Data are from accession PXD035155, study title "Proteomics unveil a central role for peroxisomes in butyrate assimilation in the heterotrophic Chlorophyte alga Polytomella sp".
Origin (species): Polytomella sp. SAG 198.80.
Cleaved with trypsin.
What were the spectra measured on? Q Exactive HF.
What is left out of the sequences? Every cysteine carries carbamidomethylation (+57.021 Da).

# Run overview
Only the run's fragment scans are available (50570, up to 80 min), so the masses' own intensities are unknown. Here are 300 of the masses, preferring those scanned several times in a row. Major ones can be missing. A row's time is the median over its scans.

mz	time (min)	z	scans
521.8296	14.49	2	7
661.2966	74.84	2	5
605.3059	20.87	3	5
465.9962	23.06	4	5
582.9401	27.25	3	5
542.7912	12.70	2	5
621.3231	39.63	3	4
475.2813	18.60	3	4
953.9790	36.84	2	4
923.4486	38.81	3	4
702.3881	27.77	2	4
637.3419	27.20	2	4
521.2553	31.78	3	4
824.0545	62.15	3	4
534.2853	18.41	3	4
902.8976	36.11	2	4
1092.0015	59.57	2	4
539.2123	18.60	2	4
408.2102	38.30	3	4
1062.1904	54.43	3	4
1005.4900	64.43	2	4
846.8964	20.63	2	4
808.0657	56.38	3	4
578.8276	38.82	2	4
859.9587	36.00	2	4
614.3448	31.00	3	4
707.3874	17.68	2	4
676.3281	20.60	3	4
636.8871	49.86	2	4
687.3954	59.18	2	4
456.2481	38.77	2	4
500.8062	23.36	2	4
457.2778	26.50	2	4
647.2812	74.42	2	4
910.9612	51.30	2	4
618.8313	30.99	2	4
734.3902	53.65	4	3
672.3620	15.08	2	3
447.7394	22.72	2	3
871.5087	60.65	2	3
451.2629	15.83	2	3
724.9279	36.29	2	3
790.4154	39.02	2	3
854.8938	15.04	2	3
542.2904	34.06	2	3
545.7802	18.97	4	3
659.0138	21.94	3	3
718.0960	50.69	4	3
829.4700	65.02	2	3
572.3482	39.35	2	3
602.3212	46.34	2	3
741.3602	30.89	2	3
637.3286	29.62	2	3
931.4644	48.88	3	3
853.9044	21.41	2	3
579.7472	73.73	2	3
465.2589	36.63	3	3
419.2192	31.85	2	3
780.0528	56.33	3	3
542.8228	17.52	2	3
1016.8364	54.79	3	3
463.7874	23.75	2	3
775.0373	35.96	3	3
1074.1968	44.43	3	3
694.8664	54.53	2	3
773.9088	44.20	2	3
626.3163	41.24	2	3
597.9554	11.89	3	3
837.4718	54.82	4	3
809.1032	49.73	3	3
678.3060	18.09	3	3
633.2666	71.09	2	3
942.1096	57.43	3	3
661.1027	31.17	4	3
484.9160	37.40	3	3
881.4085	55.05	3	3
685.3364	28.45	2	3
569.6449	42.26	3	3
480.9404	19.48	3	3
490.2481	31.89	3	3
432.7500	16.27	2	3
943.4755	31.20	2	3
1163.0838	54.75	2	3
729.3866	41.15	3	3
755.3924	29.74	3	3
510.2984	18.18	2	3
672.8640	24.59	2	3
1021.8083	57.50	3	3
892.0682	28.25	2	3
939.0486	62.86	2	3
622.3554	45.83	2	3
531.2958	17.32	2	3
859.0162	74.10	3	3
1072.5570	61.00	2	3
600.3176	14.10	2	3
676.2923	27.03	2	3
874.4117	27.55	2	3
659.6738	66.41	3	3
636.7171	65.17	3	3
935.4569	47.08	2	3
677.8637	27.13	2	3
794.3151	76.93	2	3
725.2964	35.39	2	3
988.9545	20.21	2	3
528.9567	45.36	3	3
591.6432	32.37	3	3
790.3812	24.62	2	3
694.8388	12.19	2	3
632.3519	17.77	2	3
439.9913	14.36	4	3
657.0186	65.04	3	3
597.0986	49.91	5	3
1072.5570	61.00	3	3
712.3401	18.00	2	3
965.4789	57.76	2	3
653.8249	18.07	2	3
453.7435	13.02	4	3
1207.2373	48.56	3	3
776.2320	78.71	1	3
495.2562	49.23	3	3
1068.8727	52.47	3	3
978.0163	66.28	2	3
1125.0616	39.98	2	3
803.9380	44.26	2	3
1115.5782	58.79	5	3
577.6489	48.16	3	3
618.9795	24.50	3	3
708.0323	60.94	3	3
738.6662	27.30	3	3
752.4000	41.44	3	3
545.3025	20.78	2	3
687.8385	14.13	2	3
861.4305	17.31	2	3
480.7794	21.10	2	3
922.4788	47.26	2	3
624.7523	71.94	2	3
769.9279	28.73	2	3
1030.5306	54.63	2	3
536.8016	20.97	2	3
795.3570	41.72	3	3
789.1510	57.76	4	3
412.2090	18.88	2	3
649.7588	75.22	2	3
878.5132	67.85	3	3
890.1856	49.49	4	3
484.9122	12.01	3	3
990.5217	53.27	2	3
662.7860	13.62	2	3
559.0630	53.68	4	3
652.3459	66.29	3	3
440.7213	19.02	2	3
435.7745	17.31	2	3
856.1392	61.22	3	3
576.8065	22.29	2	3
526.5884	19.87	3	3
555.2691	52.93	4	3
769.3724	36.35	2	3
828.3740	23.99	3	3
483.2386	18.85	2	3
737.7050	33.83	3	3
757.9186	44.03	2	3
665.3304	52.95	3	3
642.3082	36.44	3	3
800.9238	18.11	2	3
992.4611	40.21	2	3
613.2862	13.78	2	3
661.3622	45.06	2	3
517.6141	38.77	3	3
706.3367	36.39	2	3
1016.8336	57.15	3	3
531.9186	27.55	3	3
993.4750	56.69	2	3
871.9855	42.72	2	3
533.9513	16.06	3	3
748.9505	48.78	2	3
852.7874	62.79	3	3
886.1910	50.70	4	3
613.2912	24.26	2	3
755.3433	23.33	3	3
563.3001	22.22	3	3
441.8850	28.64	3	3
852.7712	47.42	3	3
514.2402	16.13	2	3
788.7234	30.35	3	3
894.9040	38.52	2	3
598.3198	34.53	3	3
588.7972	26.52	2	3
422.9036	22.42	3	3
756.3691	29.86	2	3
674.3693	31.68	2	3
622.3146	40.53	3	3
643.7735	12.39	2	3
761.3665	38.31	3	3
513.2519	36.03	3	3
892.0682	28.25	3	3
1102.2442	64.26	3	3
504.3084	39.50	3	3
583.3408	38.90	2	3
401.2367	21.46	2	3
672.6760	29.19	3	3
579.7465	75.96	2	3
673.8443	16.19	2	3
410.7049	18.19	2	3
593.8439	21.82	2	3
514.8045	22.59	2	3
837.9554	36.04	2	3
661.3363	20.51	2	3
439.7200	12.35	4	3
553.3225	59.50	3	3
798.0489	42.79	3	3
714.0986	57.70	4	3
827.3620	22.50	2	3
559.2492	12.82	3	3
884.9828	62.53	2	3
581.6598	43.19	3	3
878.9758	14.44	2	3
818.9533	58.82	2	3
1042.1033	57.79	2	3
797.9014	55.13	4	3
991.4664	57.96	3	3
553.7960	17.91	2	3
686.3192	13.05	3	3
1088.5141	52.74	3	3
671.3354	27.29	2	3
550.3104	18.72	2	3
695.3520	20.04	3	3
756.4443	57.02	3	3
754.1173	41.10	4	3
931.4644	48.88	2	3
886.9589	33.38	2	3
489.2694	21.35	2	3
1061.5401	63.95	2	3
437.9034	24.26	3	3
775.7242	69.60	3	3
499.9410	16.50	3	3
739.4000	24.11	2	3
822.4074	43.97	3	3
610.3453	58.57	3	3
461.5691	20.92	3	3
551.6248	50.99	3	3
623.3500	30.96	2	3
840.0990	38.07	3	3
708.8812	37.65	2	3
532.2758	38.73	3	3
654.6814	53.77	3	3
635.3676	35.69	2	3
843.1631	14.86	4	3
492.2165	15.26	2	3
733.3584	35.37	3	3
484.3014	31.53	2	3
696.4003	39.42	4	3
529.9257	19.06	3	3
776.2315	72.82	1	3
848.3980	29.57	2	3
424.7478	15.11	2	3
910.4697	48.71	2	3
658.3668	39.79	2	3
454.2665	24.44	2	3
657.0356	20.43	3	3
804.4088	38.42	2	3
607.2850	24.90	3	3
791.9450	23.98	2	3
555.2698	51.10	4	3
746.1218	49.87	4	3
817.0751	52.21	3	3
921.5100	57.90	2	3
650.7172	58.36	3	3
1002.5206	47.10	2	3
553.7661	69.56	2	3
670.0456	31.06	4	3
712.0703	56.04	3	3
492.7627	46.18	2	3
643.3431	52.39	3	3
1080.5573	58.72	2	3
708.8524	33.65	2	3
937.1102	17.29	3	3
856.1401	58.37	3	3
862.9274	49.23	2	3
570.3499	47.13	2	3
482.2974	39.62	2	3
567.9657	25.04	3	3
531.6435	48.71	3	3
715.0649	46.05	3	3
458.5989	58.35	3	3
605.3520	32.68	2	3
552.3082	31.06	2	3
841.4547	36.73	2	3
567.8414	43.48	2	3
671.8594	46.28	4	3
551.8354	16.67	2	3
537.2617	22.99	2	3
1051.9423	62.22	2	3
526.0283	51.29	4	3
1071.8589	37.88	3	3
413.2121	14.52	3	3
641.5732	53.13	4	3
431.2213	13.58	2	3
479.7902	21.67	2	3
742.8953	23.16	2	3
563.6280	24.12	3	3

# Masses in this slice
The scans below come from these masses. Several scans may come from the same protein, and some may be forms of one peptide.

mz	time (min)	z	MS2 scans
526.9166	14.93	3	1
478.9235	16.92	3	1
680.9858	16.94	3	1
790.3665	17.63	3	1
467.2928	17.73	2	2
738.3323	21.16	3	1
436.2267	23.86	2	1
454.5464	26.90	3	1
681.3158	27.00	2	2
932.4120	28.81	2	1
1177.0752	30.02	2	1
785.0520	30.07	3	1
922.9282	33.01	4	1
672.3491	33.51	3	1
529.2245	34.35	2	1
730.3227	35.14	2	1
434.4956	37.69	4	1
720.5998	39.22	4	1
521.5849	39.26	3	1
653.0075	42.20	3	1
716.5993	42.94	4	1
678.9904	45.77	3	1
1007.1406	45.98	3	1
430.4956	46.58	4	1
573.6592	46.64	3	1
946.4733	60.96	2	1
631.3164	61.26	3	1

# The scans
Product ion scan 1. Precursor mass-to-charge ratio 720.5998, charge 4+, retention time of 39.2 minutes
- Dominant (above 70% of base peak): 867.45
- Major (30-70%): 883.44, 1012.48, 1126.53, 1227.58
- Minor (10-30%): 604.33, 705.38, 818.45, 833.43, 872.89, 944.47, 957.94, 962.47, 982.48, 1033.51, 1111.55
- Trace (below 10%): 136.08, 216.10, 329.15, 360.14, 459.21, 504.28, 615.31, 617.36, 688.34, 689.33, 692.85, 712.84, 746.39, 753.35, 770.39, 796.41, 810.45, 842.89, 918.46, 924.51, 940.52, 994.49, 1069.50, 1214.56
ID: TEEVLEKDGWFHTGDIGM(ox)ITTDGALK (fairly confident, 90%)
Protein: Long-chain-fatty-acid--CoA ligase (PPAR00522_LOCUS1212, A0A7S0UJY6, Polytomella parva)
Marked peaks: 360.14 (b3), 459.21 (b4), 604.33 (y6), 705.38 (y7), 818.45 (y8), 872.89 (b15^2+), 944.47 (b8), 957.94 (b17^2+)

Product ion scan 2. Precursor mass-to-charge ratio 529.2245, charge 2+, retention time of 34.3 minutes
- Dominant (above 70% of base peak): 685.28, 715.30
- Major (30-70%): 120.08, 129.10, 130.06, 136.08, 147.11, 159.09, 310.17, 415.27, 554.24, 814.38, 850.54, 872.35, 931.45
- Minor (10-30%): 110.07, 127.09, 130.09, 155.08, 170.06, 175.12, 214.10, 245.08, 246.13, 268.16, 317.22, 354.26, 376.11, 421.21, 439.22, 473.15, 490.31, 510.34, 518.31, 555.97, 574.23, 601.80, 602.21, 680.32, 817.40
ID: WWMDEYK (confident, 99%)
Protein: 1,4-alpha-glucan branching enzyme (PPAR00522_LOCUS14959, A0A7S0YKA0, Polytomella parva)
Marked peaks: 129.10 (y1-18), 130.09 (y1-17), 136.08 (imm Y), 147.11 (y1), 159.09 (imm W), 310.17 (y2), 376.11 (int. MDE), 421.21 (y3-18), 439.22 (y3), 554.24 (y4), 685.28 (y5)

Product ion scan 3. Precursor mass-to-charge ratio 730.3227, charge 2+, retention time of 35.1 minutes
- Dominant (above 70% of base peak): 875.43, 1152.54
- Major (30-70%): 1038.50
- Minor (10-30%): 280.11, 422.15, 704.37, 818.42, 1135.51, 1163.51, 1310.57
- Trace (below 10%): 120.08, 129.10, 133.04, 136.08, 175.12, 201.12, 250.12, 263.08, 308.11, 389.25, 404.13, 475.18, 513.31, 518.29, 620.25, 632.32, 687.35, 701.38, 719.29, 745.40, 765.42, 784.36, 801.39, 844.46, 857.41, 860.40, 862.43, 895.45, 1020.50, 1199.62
ID: CFNYGNWETLR (confident, 99%)
Protein: 1,4-alpha-glucan branching enzyme (PPAR00522_LOCUS14959, A0A7S0YKA0, Polytomella parva)
Marked peaks: 120.08 (imm F), 133.04 (a1), 136.08 (imm Y), 175.12 (y1), 280.11 (a2), 308.11 (b2), 389.25 (y3), 404.13 (b3-18), 422.15 (b3), 518.29 (y4), 687.35 (y5-17), 704.37 (y5), 801.39 (y6-17), 818.42 (y6), 875.43 (y7), 1038.50 (y8), 1135.51 (y9-17), 1152.54 (y9)

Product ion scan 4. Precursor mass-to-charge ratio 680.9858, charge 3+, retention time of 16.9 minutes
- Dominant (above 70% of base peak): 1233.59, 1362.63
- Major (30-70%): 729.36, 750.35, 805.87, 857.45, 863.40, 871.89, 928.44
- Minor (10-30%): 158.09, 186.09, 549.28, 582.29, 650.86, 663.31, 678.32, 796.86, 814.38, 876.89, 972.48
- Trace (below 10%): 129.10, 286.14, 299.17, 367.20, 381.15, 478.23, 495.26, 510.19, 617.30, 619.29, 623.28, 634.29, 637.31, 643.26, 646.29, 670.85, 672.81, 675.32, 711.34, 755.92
ID: NAIDQHEGGFDKFSQGYK (confident, 99%)
Protein: 1,4-alpha-glucan branching enzyme (PPAR00522_LOCUS14959, A0A7S0YKA0, Polytomella parva)
Marked peaks: 129.10 (y1-18), 158.09 (a2), 186.09 (b2), 299.17 (b3), 367.20 (y3), 381.15 (int. DQH), 478.23 (y4-17), 495.26 (y4), 582.29 (y5), 617.30 (y11^2+), 619.29 (y16^3+), 672.81 (y12-18^2+), 711.34 (y6-18), 729.36 (y6), 750.35 (y13^2+), 805.87 (y14-17^2+), 814.38 (y14^2+), 857.45 (y7), 871.89 (y15^2+), 928.44 (y16^2+), 972.48 (y8), 1233.59 (y11), 1362.63 (y12)

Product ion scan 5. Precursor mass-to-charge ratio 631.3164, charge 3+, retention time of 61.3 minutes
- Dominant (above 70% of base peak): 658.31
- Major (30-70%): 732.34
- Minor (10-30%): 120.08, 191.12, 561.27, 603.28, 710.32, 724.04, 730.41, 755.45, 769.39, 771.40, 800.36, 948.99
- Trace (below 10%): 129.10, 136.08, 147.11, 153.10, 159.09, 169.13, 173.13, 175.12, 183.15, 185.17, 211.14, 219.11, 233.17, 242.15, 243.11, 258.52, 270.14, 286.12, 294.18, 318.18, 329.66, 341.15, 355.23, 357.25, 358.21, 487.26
ID: NQFGVWELFLPDQNGK (fairly confident, 90%)
Protein: 1,4-alpha-glucan branching enzyme (PPAR00522_LOCUS14959, A0A7S0YKA0, Polytomella parva)
Marked peaks: 120.08 (imm F), 129.10 (y1-18), 147.11 (y1), 159.09 (imm W), 183.15 (int. LP-28), 211.14 (int. LP), 243.11 (b2), 318.18 (y3), 329.66 (y6^2+), 341.15 (int. PDQ), 561.27 (y5), 658.31 (y6), 732.34 (b6), 771.40 (y7)

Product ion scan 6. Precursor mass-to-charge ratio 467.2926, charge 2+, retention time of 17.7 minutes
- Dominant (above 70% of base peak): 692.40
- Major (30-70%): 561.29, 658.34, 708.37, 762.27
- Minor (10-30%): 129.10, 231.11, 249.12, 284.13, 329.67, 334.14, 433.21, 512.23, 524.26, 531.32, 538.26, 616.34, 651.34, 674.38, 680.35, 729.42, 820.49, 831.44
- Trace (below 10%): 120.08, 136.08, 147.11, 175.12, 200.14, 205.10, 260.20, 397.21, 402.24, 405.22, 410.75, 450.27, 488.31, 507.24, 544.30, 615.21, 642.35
ID: LKGFEVIK (confident, 99%)
Protein: Long-chain-fatty-acid--CoA ligase (PPAR00522_LOCUS1212, A0A7S0UJY6, Polytomella parva)
Marked peaks: 120.08 (imm F), 129.10 (y1-18), 147.11 (y1), 260.20 (y2), 334.14 (int. GFE), 402.24 (y7-17^2+), 410.75 (y7^2+), 433.21 (int. GFEV), 488.31 (y4), 674.38 (b6), 692.40 (y6), 820.49 (y7)

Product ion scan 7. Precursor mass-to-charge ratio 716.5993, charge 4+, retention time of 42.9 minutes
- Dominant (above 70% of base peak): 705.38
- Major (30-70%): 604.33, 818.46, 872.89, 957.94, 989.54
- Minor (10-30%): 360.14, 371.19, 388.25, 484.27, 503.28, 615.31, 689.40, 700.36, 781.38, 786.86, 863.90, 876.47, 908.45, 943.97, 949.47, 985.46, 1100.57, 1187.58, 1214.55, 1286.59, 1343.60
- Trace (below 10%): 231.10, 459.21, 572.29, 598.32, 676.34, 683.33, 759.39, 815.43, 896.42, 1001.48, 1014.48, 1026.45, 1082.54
Compared with scan 1, this peptide measures about 16.00 Da lighter. The peaks in common include that scan's b3, b4, b15^2+, b17^2+, y6, y7 and y8.
ID: TEEVLEKDGWFHTGDIGMITTDGALK (confident, 99%)
Protein: Long-chain-fatty-acid--CoA ligase (PPAR00522_LOCUS1212, A0A7S0UJY6, Polytomella parva)
Marked peaks: 231.10 (b2), 360.14 (b3), 388.25 (y4), 459.21 (b4), 503.28 (y5), 572.29 (b5), 604.33 (y6), 705.38 (y7), 786.86 (b13^2+), 818.46 (y8), 872.89 (b15^2+), 957.94 (b17^2+)

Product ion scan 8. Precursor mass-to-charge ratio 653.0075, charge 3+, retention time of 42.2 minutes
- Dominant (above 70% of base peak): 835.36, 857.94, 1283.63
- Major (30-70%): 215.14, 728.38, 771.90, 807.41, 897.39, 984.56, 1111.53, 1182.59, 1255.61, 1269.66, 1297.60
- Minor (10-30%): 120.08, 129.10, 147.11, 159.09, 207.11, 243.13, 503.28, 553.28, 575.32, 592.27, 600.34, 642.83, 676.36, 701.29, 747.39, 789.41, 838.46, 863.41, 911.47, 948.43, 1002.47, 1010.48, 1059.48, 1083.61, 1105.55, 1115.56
ID: LETASGEWVDRIPAWVK (confident, 99%)
Protein: 1,4-alpha-glucan branching enzyme (PPAR00522_LOCUS14959, A0A7S0YKA0, Polytomella parva)
Marked peaks: 129.10 (y1-18), 147.11 (y1), 159.09 (imm W), 215.14 (a2), 243.13 (b2), 503.28 (y4), 600.34 (y5), 728.38 (y12^2+), 771.90 (y13^2+), 807.41 (y14^2+), 857.94 (y15^2+), 984.56 (y8), 1083.61 (y9)

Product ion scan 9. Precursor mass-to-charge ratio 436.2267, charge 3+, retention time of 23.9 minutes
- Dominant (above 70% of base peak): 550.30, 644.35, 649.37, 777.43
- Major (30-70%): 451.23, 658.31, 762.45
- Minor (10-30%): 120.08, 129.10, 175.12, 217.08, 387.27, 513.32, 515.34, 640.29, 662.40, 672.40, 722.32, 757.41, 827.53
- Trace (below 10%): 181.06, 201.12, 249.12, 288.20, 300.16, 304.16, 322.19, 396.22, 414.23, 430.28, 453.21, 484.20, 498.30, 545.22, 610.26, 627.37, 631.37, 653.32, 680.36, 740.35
ID: DEGDKLVVFER (confident, 99%)
Protein: 1,4-alpha-glucan branching enzyme (PPAR00522_LOCUS14959, A0A7S0YKA0, Polytomella parva)
Marked peaks: 120.08 (imm F), 175.12 (y1), 217.08 (a2), 304.16 (y2), 414.23 (int. GDKL), 451.23 (y3), 545.22 (b5), 550.30 (y4), 640.29 (b6-18), 649.37 (y5), 658.31 (b6), 740.35 (b7-17), 762.45 (y6)

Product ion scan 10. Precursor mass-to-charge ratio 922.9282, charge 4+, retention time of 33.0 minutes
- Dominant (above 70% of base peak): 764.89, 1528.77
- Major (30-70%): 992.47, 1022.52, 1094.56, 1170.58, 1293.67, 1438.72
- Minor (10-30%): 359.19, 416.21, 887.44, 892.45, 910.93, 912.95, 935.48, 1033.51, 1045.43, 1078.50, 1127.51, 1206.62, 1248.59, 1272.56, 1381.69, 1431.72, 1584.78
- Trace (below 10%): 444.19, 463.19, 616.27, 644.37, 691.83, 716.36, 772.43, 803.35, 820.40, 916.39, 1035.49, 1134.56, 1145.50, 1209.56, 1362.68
ID: WATQEWNEVQYNGVYYEPPQKGEPGELHPDK (fairly confident, 90%)
Protein: 1,4-alpha-glucan branching enzyme (PPAR00522_LOCUS14959, A0A7S0YKA0, Polytomella parva)
Marked peaks: 359.19 (y3), 444.19 (int. QEW), 463.19 (int. QYNG), 616.27 (b5), 716.36 (y13^2+), 764.89 (y14^2+), 820.40 (y15-18^2+), 892.45 (y8), 910.93 (y16^2+), 916.39 (b7), 992.47 (y17^2+), 1033.51 (y18-17^2+), 1045.43 (b8), 1078.50 (y10), 1206.62 (y11), 1272.56 (b10), 1431.72 (y13), 1528.77 (y14)

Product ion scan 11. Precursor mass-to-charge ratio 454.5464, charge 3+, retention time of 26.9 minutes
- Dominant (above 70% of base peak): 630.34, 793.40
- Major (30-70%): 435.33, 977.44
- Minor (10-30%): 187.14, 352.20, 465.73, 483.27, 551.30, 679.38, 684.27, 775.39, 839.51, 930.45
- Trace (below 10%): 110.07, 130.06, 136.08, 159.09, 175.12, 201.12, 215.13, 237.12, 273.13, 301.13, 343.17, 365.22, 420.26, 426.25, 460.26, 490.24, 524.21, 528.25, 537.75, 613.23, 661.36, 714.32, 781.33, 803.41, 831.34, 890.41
ID: WTPSDSHWAFK (confident, 99%)
Protein: 1,4-alpha-glucan branching enzyme (PPAR00522_LOCUS14959, A0A7S0YKA0, Polytomella parva)
Marked peaks: 110.07 (imm H), 159.09 (imm W), 365.22 (y3), 537.75 (y9^2+), 551.30 (y4), 775.39 (y6), 890.41 (y7), 977.44 (y8)

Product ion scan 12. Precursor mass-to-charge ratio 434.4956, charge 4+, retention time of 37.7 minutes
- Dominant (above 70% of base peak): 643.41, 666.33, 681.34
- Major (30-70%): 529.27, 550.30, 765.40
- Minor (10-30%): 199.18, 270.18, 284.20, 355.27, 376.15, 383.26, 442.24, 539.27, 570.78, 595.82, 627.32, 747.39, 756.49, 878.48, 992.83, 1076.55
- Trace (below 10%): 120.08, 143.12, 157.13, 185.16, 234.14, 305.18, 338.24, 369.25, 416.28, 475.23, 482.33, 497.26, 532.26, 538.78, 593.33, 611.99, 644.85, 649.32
ID: LGLVVLM(ox)DIVHSHASK (confident, 99%)
Protein: 1,4-alpha-glucan branching enzyme (PPAR00522_LOCUS14959, A0A7S0YKA0, Polytomella parva)
Marked peaks: 143.12 (a2), 234.14 (y2), 270.18 (int. GLV), 284.20 (b3), 305.18 (y3), 355.27 (a4), 369.25 (int. GLVV), 376.15 (int. LM(ox)D), 383.26 (b4), 442.24 (y4), 482.33 (b5), 497.26 (y9^2+), 529.27 (y5), 538.78 (y10-64^2+), 570.78 (y10^2+), 627.32 (y11^2+), 666.33 (y6), 747.39 (y7-18), 765.40 (y7), 878.48 (y8), 1076.55 (y10-64)

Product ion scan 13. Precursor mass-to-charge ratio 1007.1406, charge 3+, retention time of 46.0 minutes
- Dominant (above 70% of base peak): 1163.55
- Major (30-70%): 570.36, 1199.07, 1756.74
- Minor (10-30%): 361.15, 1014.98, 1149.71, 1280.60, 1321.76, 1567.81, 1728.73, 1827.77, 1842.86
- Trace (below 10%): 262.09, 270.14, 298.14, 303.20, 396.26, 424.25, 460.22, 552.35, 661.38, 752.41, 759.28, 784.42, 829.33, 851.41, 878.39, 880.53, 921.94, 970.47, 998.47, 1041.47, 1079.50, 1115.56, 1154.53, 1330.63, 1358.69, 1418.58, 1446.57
ID: TCVVYAPAEWCDMDGDRLPGGVPGLGVK (confident, 99%)
Protein: 1,4-alpha-glucan branching enzyme (PPAR00522_LOCUS14959, A0A7S0YKA0, Polytomella parva)
Marked peaks: 262.09 (b2), 298.14 (int. PAE), 303.20 (y3), 361.15 (b3), 424.25 (int. PGLGV), 460.22 (b4), 570.36 (y6), 661.38 (y14^2+), 759.28 (int. PAEWCD), 784.42 (y16^2+), 880.53 (y10), 921.94 (y18^2+), 1014.98 (y19^2+), 1079.50 (y20^2+), 1149.71 (y12), 1154.53 (y22-18^2+), 1163.55 (y22^2+), 1199.07 (y23^2+), 1280.60 (y24^2+), 1321.76 (y14), 1567.81 (y16), 1842.86 (y18)

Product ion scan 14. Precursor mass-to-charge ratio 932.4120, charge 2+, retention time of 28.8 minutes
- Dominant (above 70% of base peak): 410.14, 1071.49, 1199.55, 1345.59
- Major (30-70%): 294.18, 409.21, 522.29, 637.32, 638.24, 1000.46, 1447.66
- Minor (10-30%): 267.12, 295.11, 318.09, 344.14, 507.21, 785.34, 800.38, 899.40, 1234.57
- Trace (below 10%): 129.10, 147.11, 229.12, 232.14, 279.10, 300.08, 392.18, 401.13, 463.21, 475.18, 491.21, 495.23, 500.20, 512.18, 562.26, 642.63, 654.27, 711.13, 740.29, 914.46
ID: DSDVTFQATNYQFDGR (confident, 99%)
Protein: 1,4-alpha-glucan branching enzyme (PPAR00522_LOCUS14959, A0A7S0YKA0, Polytomella parva)
Marked peaks: 232.14 (y2), 300.08 (b3-18), 318.09 (b3), 500.20 (b5-18), 899.40 (y7), 1000.46 (y8), 1071.49 (y9), 1199.55 (y10), 1447.66 (y12)

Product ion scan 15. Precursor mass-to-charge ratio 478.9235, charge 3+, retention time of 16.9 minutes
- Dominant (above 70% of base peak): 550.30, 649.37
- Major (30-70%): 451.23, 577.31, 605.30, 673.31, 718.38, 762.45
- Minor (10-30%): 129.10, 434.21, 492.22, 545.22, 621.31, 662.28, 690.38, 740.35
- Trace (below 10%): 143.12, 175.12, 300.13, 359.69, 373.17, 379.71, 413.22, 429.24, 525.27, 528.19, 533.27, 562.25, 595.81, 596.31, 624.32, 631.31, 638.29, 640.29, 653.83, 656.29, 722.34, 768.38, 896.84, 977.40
Compared with scan 9, the neutral mass is about 128.09 Da heavier. Shared peaks include scan 9's y1, y3, y4, y5 and y6. Moved by the same mass: that scan's b5 to 673.31 (b6 here).
ID: KDEGDKLVVFER (confident, 99%)
Protein: 1,4-alpha-glucan branching enzyme (PPAR00522_LOCUS14959, A0A7S0YKA0, Polytomella parva)
Marked peaks: 175.12 (y1), 373.17 (b3), 434.21 (y3-17), 451.23 (y3), 528.19 (b5-17), 533.27 (y4-17), 545.22 (b5), 550.30 (y4), 596.31 (y10^2+), 649.37 (y5), 653.83 (y11^2+), 656.29 (b6-17), 673.31 (b6), 762.45 (y6), 768.38 (b7-18)

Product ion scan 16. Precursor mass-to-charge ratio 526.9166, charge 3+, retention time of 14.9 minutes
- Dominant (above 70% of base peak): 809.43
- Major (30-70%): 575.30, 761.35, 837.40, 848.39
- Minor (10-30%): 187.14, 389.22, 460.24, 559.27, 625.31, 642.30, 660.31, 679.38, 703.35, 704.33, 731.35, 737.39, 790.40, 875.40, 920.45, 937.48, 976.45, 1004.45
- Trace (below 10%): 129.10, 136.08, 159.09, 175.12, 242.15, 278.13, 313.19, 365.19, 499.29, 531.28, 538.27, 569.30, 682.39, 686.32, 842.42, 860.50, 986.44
ID: CRLETASGEWVDR (confident, 99%)
Protein: 1,4-alpha-glucan branching enzyme (PPAR00522_LOCUS14959, A0A7S0YKA0, Polytomella parva)
Marked peaks: 159.09 (imm W), 175.12 (y1), 389.22 (y3), 559.27 (b4), 575.30 (y4), 642.30 (b5-18), 660.31 (b5), 686.32 (y5-18), 704.33 (y5), 731.35 (b6), 761.35 (y6), 848.39 (y7), 875.40 (b8), 976.45 (a9), 986.44 (b9-18), 1004.45 (b9)

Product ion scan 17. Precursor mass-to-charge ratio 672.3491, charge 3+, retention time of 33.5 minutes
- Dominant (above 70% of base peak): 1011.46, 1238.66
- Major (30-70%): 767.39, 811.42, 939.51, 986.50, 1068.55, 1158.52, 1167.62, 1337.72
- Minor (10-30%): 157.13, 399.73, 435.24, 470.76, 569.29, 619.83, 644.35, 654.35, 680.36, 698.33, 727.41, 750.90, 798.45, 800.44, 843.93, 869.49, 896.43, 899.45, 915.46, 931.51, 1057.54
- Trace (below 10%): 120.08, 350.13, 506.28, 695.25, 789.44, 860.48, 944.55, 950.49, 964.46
ID: LSQGEYVAVEKLESTYAK (confident, 99%)
Protein: Long-chain-fatty-acid--CoA ligase (PPAR00522_LOCUS1212, A0A7S0UJY6, Polytomella parva)
Marked peaks: 350.13 (int. GEY), 569.29 (y5), 619.83 (y11^2+), 698.33 (y6), 750.90 (y13^2+), 767.39 (b14^2+), 811.42 (y7), 843.93 (y15^2+), 899.45 (b16^2+), 939.51 (y8), 1068.55 (y9), 1167.62 (y10), 1238.66 (y11), 1337.72 (y12)

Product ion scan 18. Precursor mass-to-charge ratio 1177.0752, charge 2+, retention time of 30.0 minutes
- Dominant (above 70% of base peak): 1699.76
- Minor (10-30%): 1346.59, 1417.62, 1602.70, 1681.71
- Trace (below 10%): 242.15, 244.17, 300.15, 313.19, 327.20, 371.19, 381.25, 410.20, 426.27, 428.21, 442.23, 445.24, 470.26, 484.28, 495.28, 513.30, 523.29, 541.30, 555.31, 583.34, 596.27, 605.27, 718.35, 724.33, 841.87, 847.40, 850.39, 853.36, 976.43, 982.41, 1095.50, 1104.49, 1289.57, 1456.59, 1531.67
ID: VAAALDLPANAGNAQEELCSNPK (confident, 99%)
Protein: Long-chain-fatty-acid--CoA ligase (PPAR00522_LOCUS1212, A0A7S0UJY6, Polytomella parva)
Marked peaks: 242.15 (b3), 244.17 (y2), 300.15 (int. ALD), 313.19 (b4), 327.20 (int. AAAL), 371.19 (int. AALD), 426.27 (b5), 428.21 (y4-17), 445.24 (y4), 513.30 (a6), 523.29 (b6-18), 541.30 (b6), 605.27 (y5), 718.35 (y6), 841.87 (y16-17^2+), 847.40 (y7), 850.39 (y16^2+), 976.43 (y8), 1104.49 (y9), 1289.57 (y11), 1346.59 (y12), 1417.62 (y13), 1531.67 (y14), 1602.70 (y15), 1699.76 (y16)

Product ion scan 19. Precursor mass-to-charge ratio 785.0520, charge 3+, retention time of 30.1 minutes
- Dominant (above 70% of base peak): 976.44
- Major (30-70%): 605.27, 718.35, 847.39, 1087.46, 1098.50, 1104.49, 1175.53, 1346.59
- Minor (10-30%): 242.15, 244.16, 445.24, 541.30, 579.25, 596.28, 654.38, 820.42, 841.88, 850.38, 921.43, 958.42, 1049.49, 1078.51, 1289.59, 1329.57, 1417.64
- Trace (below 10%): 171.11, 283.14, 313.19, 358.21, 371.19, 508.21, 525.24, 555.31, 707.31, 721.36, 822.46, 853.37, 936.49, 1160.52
Same neutral mass as scan 18, in a different charge state and at about the same time. Recurring here: that scan's y6, y7, y8, y9, y11, y12, y13 and y16^2+.
ID: VAAALDLPANAGNAQEELCSNPK (confident, 99%)
Protein: Long-chain-fatty-acid--CoA ligase (PPAR00522_LOCUS1212, A0A7S0UJY6, Polytomella parva)
Marked peaks: 171.11 (b2), 242.15 (b3), 244.16 (y2), 283.14 (int. PAN), 313.19 (b4), 358.21 (y3), 371.19 (int. AALD), 445.24 (y4), 525.24 (int. PANAGN), 541.30 (b6), 605.27 (y5), 654.38 (b7), 718.35 (y6), 841.88 (y16-17^2+), 847.39 (y7), 850.38 (y16^2+), 958.42 (y8-18), 976.44 (y8), 1087.46 (y9-17), 1104.49 (y9), 1175.53 (y10), 1289.59 (y11), 1329.57 (y12-17), 1346.59 (y12), 1417.64 (y13)

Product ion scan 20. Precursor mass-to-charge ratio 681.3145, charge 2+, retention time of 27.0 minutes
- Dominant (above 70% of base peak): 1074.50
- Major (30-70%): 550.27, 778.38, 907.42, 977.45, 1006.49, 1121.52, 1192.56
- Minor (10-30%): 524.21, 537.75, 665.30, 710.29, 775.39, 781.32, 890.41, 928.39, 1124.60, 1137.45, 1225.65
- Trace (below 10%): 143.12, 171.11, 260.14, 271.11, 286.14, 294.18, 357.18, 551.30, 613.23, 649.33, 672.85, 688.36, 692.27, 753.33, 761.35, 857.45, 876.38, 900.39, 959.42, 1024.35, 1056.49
The same neutral mass as scan 11, in a different charge state and at about the same time. The peaks in common include that scan's y6, y7, y8 and y9^2+.
ID: WTPSDSHWAFK (confident, 99%)
Protein: 1,4-alpha-glucan branching enzyme (PPAR00522_LOCUS14959, A0A7S0YKA0, Polytomella parva)
Marked peaks: 260.14 (a2), 286.14 (int. TPS), 294.18 (y2), 524.21 (int. PSDSH), 537.75 (y9^2+), 688.36 (y5), 710.29 (int. PSDSHW), 775.39 (y6), 890.41 (y7), 977.45 (y8), 1056.49 (y9-18), 1074.50 (y9)

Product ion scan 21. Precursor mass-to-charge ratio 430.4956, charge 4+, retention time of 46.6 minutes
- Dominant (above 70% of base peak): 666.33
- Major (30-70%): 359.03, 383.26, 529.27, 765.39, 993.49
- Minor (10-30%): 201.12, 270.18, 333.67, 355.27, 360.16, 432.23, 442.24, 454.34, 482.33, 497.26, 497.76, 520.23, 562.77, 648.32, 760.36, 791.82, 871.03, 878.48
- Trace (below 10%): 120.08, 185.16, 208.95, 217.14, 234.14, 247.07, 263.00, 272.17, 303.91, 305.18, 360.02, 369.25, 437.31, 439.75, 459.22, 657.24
Relative to scan 12, the neutral mass is about 16.00 Da lighter. The peaks in common include that scan's y2, y3, y4, y5, y6, y7, y8 and y9^2+. Shifted by that mass, divided by the ion's charge: that scan's y10^2+ to 562.77.
ID: LGLVVLMDIVHSHASK (confident, 99%)
Protein: 1,4-alpha-glucan branching enzyme (PPAR00522_LOCUS14959, A0A7S0YKA0, Polytomella parva)
Marked peaks: 234.14 (y2), 247.07 (int. MD), 270.18 (int. GLV), 305.18 (y3), 333.67 (y6^2+), 355.27 (a4), 360.16 (int. LMD), 369.25 (int. GLVV), 383.26 (b4), 439.75 (y8^2+), 442.24 (y4), 454.34 (a5), 459.22 (int. VLMD), 482.33 (b5), 497.26 (y9^2+), 497.76 (y9^2+ isotope), 529.27 (y5), 562.77 (y10^2+), 648.32 (y6-18), 666.33 (y6), 765.39 (y7), 878.48 (y8), 993.49 (y9)

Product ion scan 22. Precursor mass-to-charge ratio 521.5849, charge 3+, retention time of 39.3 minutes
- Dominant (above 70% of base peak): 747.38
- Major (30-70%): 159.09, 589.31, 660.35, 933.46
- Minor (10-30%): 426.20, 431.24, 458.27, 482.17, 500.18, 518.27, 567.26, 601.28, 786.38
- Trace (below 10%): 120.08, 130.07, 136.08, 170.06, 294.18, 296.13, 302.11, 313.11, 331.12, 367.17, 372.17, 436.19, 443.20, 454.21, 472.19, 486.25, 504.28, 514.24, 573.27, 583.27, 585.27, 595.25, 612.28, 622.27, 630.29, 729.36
ID: WDNTLWSAASHFK (confident, 99%)
Protein: 1,4-alpha-glucan branching enzyme (PPAR00522_LOCUS14959, A0A7S0YKA0, Polytomella parva)
Marked peaks: 120.08 (imm F), 159.09 (imm W), 294.18 (y2), 296.13 (int. ASH), 302.11 (b2), 313.11 (int. DNT-18), 331.12 (int. DNT), 367.17 (int. AASH), 372.17 (int. SHF), 431.24 (y3), 443.20 (int. ASHF), 500.18 (b4-17), 518.27 (y4), 589.31 (y5), 612.28 (b5-18), 630.29 (b5), 660.35 (y6), 729.36 (y7-18), 747.38 (y7), 933.46 (y8)

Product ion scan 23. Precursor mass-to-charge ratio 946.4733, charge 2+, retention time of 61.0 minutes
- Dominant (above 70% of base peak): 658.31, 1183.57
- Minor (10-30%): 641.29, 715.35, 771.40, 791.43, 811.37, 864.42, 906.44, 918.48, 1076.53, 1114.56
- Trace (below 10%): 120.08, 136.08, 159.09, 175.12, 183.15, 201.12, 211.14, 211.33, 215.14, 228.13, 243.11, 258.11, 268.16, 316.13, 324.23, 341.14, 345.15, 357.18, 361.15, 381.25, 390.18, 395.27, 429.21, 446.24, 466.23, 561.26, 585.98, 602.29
The same neutral mass as scan 5, at another charge and at about the same time. Shared peaks include that scan's b2, y5, y6 and y7.
ID: NQFGVWELFLPDQNGK (fairly confident, 90%)
Protein: 1,4-alpha-glucan branching enzyme (PPAR00522_LOCUS14959, A0A7S0YKA0, Polytomella parva)
Marked peaks: 120.08 (imm F), 159.09 (imm W), 183.15 (int. LP-28), 211.14 (int. LP), 243.11 (b2), 316.13 (int. WE), 341.14 (int. PDQ), 390.18 (b3), 429.21 (y4-17), 446.24 (y4), 561.26 (y5), 641.29 (y6-17), 658.31 (y6), 771.40 (y7), 918.48 (y8)

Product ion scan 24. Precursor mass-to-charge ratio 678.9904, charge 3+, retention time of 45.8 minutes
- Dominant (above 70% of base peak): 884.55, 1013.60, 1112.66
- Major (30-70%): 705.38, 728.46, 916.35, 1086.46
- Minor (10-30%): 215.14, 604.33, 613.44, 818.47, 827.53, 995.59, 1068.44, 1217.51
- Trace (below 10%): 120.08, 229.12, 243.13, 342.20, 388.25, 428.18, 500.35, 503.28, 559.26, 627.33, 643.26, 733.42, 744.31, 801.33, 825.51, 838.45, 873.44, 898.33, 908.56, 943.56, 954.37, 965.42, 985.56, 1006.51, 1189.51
Compared with scan 7, the neutral mass is about 828.42 Da lighter. The peaks in common include that scan's y4, y5, y6, y7 and y8.
ID: DGWFHTGDIGMITTDGALK (confident, 99%)
Protein: Long-chain-fatty-acid--CoA ligase (PPAR00522_LOCUS1212, A0A7S0UJY6, Polytomella parva)
Marked peaks: 120.08 (imm F), 388.25 (y4), 503.28 (y5), 604.33 (y6), 643.26 (b5), 705.38 (y7), 744.31 (b6), 801.33 (b7), 818.47 (y8), 898.33 (b8-18), 916.35 (b8), 1006.51 (y10), 1068.44 (b10-18), 1086.46 (b10), 1189.51 (a11), 1217.51 (b11)

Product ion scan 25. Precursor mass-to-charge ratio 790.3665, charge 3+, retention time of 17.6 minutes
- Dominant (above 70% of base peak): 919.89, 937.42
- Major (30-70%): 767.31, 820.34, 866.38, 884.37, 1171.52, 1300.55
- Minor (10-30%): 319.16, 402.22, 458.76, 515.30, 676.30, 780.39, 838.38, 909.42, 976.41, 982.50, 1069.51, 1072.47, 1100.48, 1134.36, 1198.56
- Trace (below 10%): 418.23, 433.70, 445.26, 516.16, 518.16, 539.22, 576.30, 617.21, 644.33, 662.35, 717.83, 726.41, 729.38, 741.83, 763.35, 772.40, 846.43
ID: RYAESCVAYAESHDQALVGDK (confident, 99%)
Protein: 1,4-alpha-glucan branching enzyme (PPAR00522_LOCUS14959, A0A7S0YKA0, Polytomella parva)
Marked peaks: 319.16 (y3), 418.23 (y4), 433.70 (b7^2+), 767.31 (b6), 820.34 (b14^2+), 838.38 (a7), 866.38 (b7), 884.37 (b15^2+), 919.89 (b16^2+), 937.42 (b8), 982.50 (y9), 1069.51 (y10), 1100.48 (b9), 1171.52 (b10), 1198.56 (y11), 1300.55 (b11)

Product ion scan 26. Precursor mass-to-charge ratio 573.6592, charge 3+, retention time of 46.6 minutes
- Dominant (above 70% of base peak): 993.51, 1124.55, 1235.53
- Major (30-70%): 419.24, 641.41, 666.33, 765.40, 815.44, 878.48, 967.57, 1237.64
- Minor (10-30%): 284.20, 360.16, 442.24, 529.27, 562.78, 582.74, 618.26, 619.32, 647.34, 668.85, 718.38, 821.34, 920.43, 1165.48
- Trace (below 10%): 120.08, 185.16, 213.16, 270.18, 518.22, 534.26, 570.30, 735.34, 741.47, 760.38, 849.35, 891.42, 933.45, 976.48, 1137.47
The same neutral mass as scan 21, in a different charge state and at about the same time. Recurring here: scan 21's y4, y5, y6, y7, y8, y9 and y10^2+.
ID: LGLVVLMDIVHSHASK (confident, 99%)
Protein: 1,4-alpha-glucan branching enzyme (PPAR00522_LOCUS14959, A0A7S0YKA0, Polytomella parva)
Marked peaks: 185.16 (int. LV-28), 213.16 (int. LV), 270.18 (int. GLV), 284.20 (b3), 360.16 (int. LMD), 442.24 (y4), 529.27 (y5), 562.78 (y10^2+), 619.32 (y11^2+), 666.33 (y6), 668.85 (y12^2+), 718.38 (y13^2+), 765.40 (y7), 878.48 (y8), 976.48 (y9-17), 993.51 (y9), 1124.55 (y10), 1237.64 (y11)

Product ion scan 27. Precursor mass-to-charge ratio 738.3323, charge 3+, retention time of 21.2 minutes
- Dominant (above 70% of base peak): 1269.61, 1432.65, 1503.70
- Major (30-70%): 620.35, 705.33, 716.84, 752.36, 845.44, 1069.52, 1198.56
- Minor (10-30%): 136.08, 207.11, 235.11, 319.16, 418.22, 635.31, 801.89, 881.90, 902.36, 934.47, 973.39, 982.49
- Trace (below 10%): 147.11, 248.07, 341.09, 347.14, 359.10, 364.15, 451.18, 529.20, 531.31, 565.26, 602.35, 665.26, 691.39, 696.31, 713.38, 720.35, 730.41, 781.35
Compared with scan 25, this peptide measures about 156.10 Da lighter. Recurring here: scan 25's y3, y9, y10 and y11.
ID: YAESCVAYAESHDQALVGDK (confident, 99%)
Protein: 1,4-alpha-glucan branching enzyme (PPAR00522_LOCUS14959, A0A7S0YKA0, Polytomella parva)
Marked peaks: 136.08 (imm Y), 147.11 (y1), 207.11 (a2), 235.11 (b2), 248.07 (int. SC), 319.16 (y3), 347.14 (int. SCV), 364.15 (b3), 451.18 (b4), 531.31 (y5), 602.35 (y6), 635.31 (y12^2+), 713.38 (y7-17), 716.84 (y13^2+), 730.41 (y7), 752.36 (y14^2+), 801.89 (y15^2+), 845.44 (y8), 881.90 (y16^2+), 982.49 (y9), 1069.52 (y10), 1198.56 (y11), 1269.61 (y12), 1432.65 (y13), 1503.70 (y14)

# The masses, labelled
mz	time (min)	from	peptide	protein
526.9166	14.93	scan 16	CRLETASGEWVDR	1,4-alpha-glucan branching enzyme (A0A7S0YKA0)
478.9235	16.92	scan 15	KDEGDKLVVFER	1,4-alpha-glucan branching enzyme (A0A7S0YKA0)
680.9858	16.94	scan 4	NAIDQHEGGFDKFSQGYK	1,4-alpha-glucan branching enzyme (A0A7S0YKA0)
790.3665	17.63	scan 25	RYAESCVAYAESHDQALVGDK	1,4-alpha-glucan branching enzyme (A0A7S0YKA0)
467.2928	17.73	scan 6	LKGFEVIK	Long-chain-fatty-acid--CoA ligase (A0A7S0UJY6)
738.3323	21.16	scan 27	YAESCVAYAESHDQALVGDK	1,4-alpha-glucan branching enzyme (A0A7S0YKA0)
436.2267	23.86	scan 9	DEGDKLVVFER	1,4-alpha-glucan branching enzyme (A0A7S0YKA0)
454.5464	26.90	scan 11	WTPSDSHWAFK	1,4-alpha-glucan branching enzyme (A0A7S0YKA0)
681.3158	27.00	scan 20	WTPSDSHWAFK	1,4-alpha-glucan branching enzyme (A0A7S0YKA0)
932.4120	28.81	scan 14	DSDVTFQATNYQFDGR	1,4-alpha-glucan branching enzyme (A0A7S0YKA0)
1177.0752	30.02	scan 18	VAAALDLPANAGNAQEELCSNPK	Long-chain-fatty-acid--CoA ligase (A0A7S0UJY6)
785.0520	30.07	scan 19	VAAALDLPANAGNAQEELCSNPK	Long-chain-fatty-acid--CoA ligase (A0A7S0UJY6)
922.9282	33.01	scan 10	WATQEWNEVQYNGVYYEPPQKGEPGELHPDK	1,4-alpha-glucan branching enzyme (A0A7S0YKA0)
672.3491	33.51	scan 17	LSQGEYVAVEKLESTYAK	Long-chain-fatty-acid--CoA ligase (A0A7S0UJY6)
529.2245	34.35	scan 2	WWMDEYK	1,4-alpha-glucan branching enzyme (A0A7S0YKA0)
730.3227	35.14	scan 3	CFNYGNWETLR	1,4-alpha-glucan branching enzyme (A0A7S0YKA0)
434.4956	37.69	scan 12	LGLVVLM(ox)DIVHSHASK	1,4-alpha-glucan branching enzyme (A0A7S0YKA0)
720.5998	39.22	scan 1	TEEVLEKDGWFHTGDIGM(ox)ITTDGALK	Long-chain-fatty-acid--CoA ligase (A0A7S0UJY6)
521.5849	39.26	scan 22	WDNTLWSAASHFK	1,4-alpha-glucan branching enzyme (A0A7S0YKA0)
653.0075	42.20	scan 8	LETASGEWVDRIPAWVK	1,4-alpha-glucan branching enzyme (A0A7S0YKA0)
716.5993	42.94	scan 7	TEEVLEKDGWFHTGDIGMITTDGALK	Long-chain-fatty-acid--CoA ligase (A0A7S0UJY6)
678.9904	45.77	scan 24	DGWFHTGDIGMITTDGALK	Long-chain-fatty-acid--CoA ligase (A0A7S0UJY6)
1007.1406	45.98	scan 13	TCVVYAPAEWCDMDGDRLPGGVPGLGVK	1,4-alpha-glucan branching enzyme (A0A7S0YKA0)
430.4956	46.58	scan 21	LGLVVLMDIVHSHASK	1,4-alpha-glucan branching enzyme (A0A7S0YKA0)
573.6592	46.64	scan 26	LGLVVLMDIVHSHASK	1,4-alpha-glucan branching enzyme (A0A7S0YKA0)
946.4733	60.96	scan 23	NQFGVWELFLPDQNGK	1,4-alpha-glucan branching enzyme (A0A7S0YKA0)
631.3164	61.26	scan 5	NQFGVWELFLPDQNGK	1,4-alpha-glucan branching enzyme (A0A7S0YKA0)

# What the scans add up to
- Scans 1, 6, 7, 17, 18, 19 and 24: 5 peptides of Long-chain-fatty-acid--CoA ligase (PPAR00522_LOCUS1212, A0A7S0UJY6, Polytomella parva). These scans cover residues 490-515, 526-543, 572-594 and 612-619 of its 667 residues.
- Scans 2, 3, 4, 5, 8, 9, 10, 11, 12, 13, 14, 15, 16, 20, 21, 22, 23, 25, 26 and 27: 16 peptides of 1,4-alpha-glucan branching enzyme (PPAR00522_LOCUS14959, A0A7S0YKA0, Polytomella parva). These scans cover residues 189-201, 212-229, 265-291, 302-351, 448-463, 495-505, 513-519, 637-657, 790-801, 849-864 and 876-903 of its 911 residues.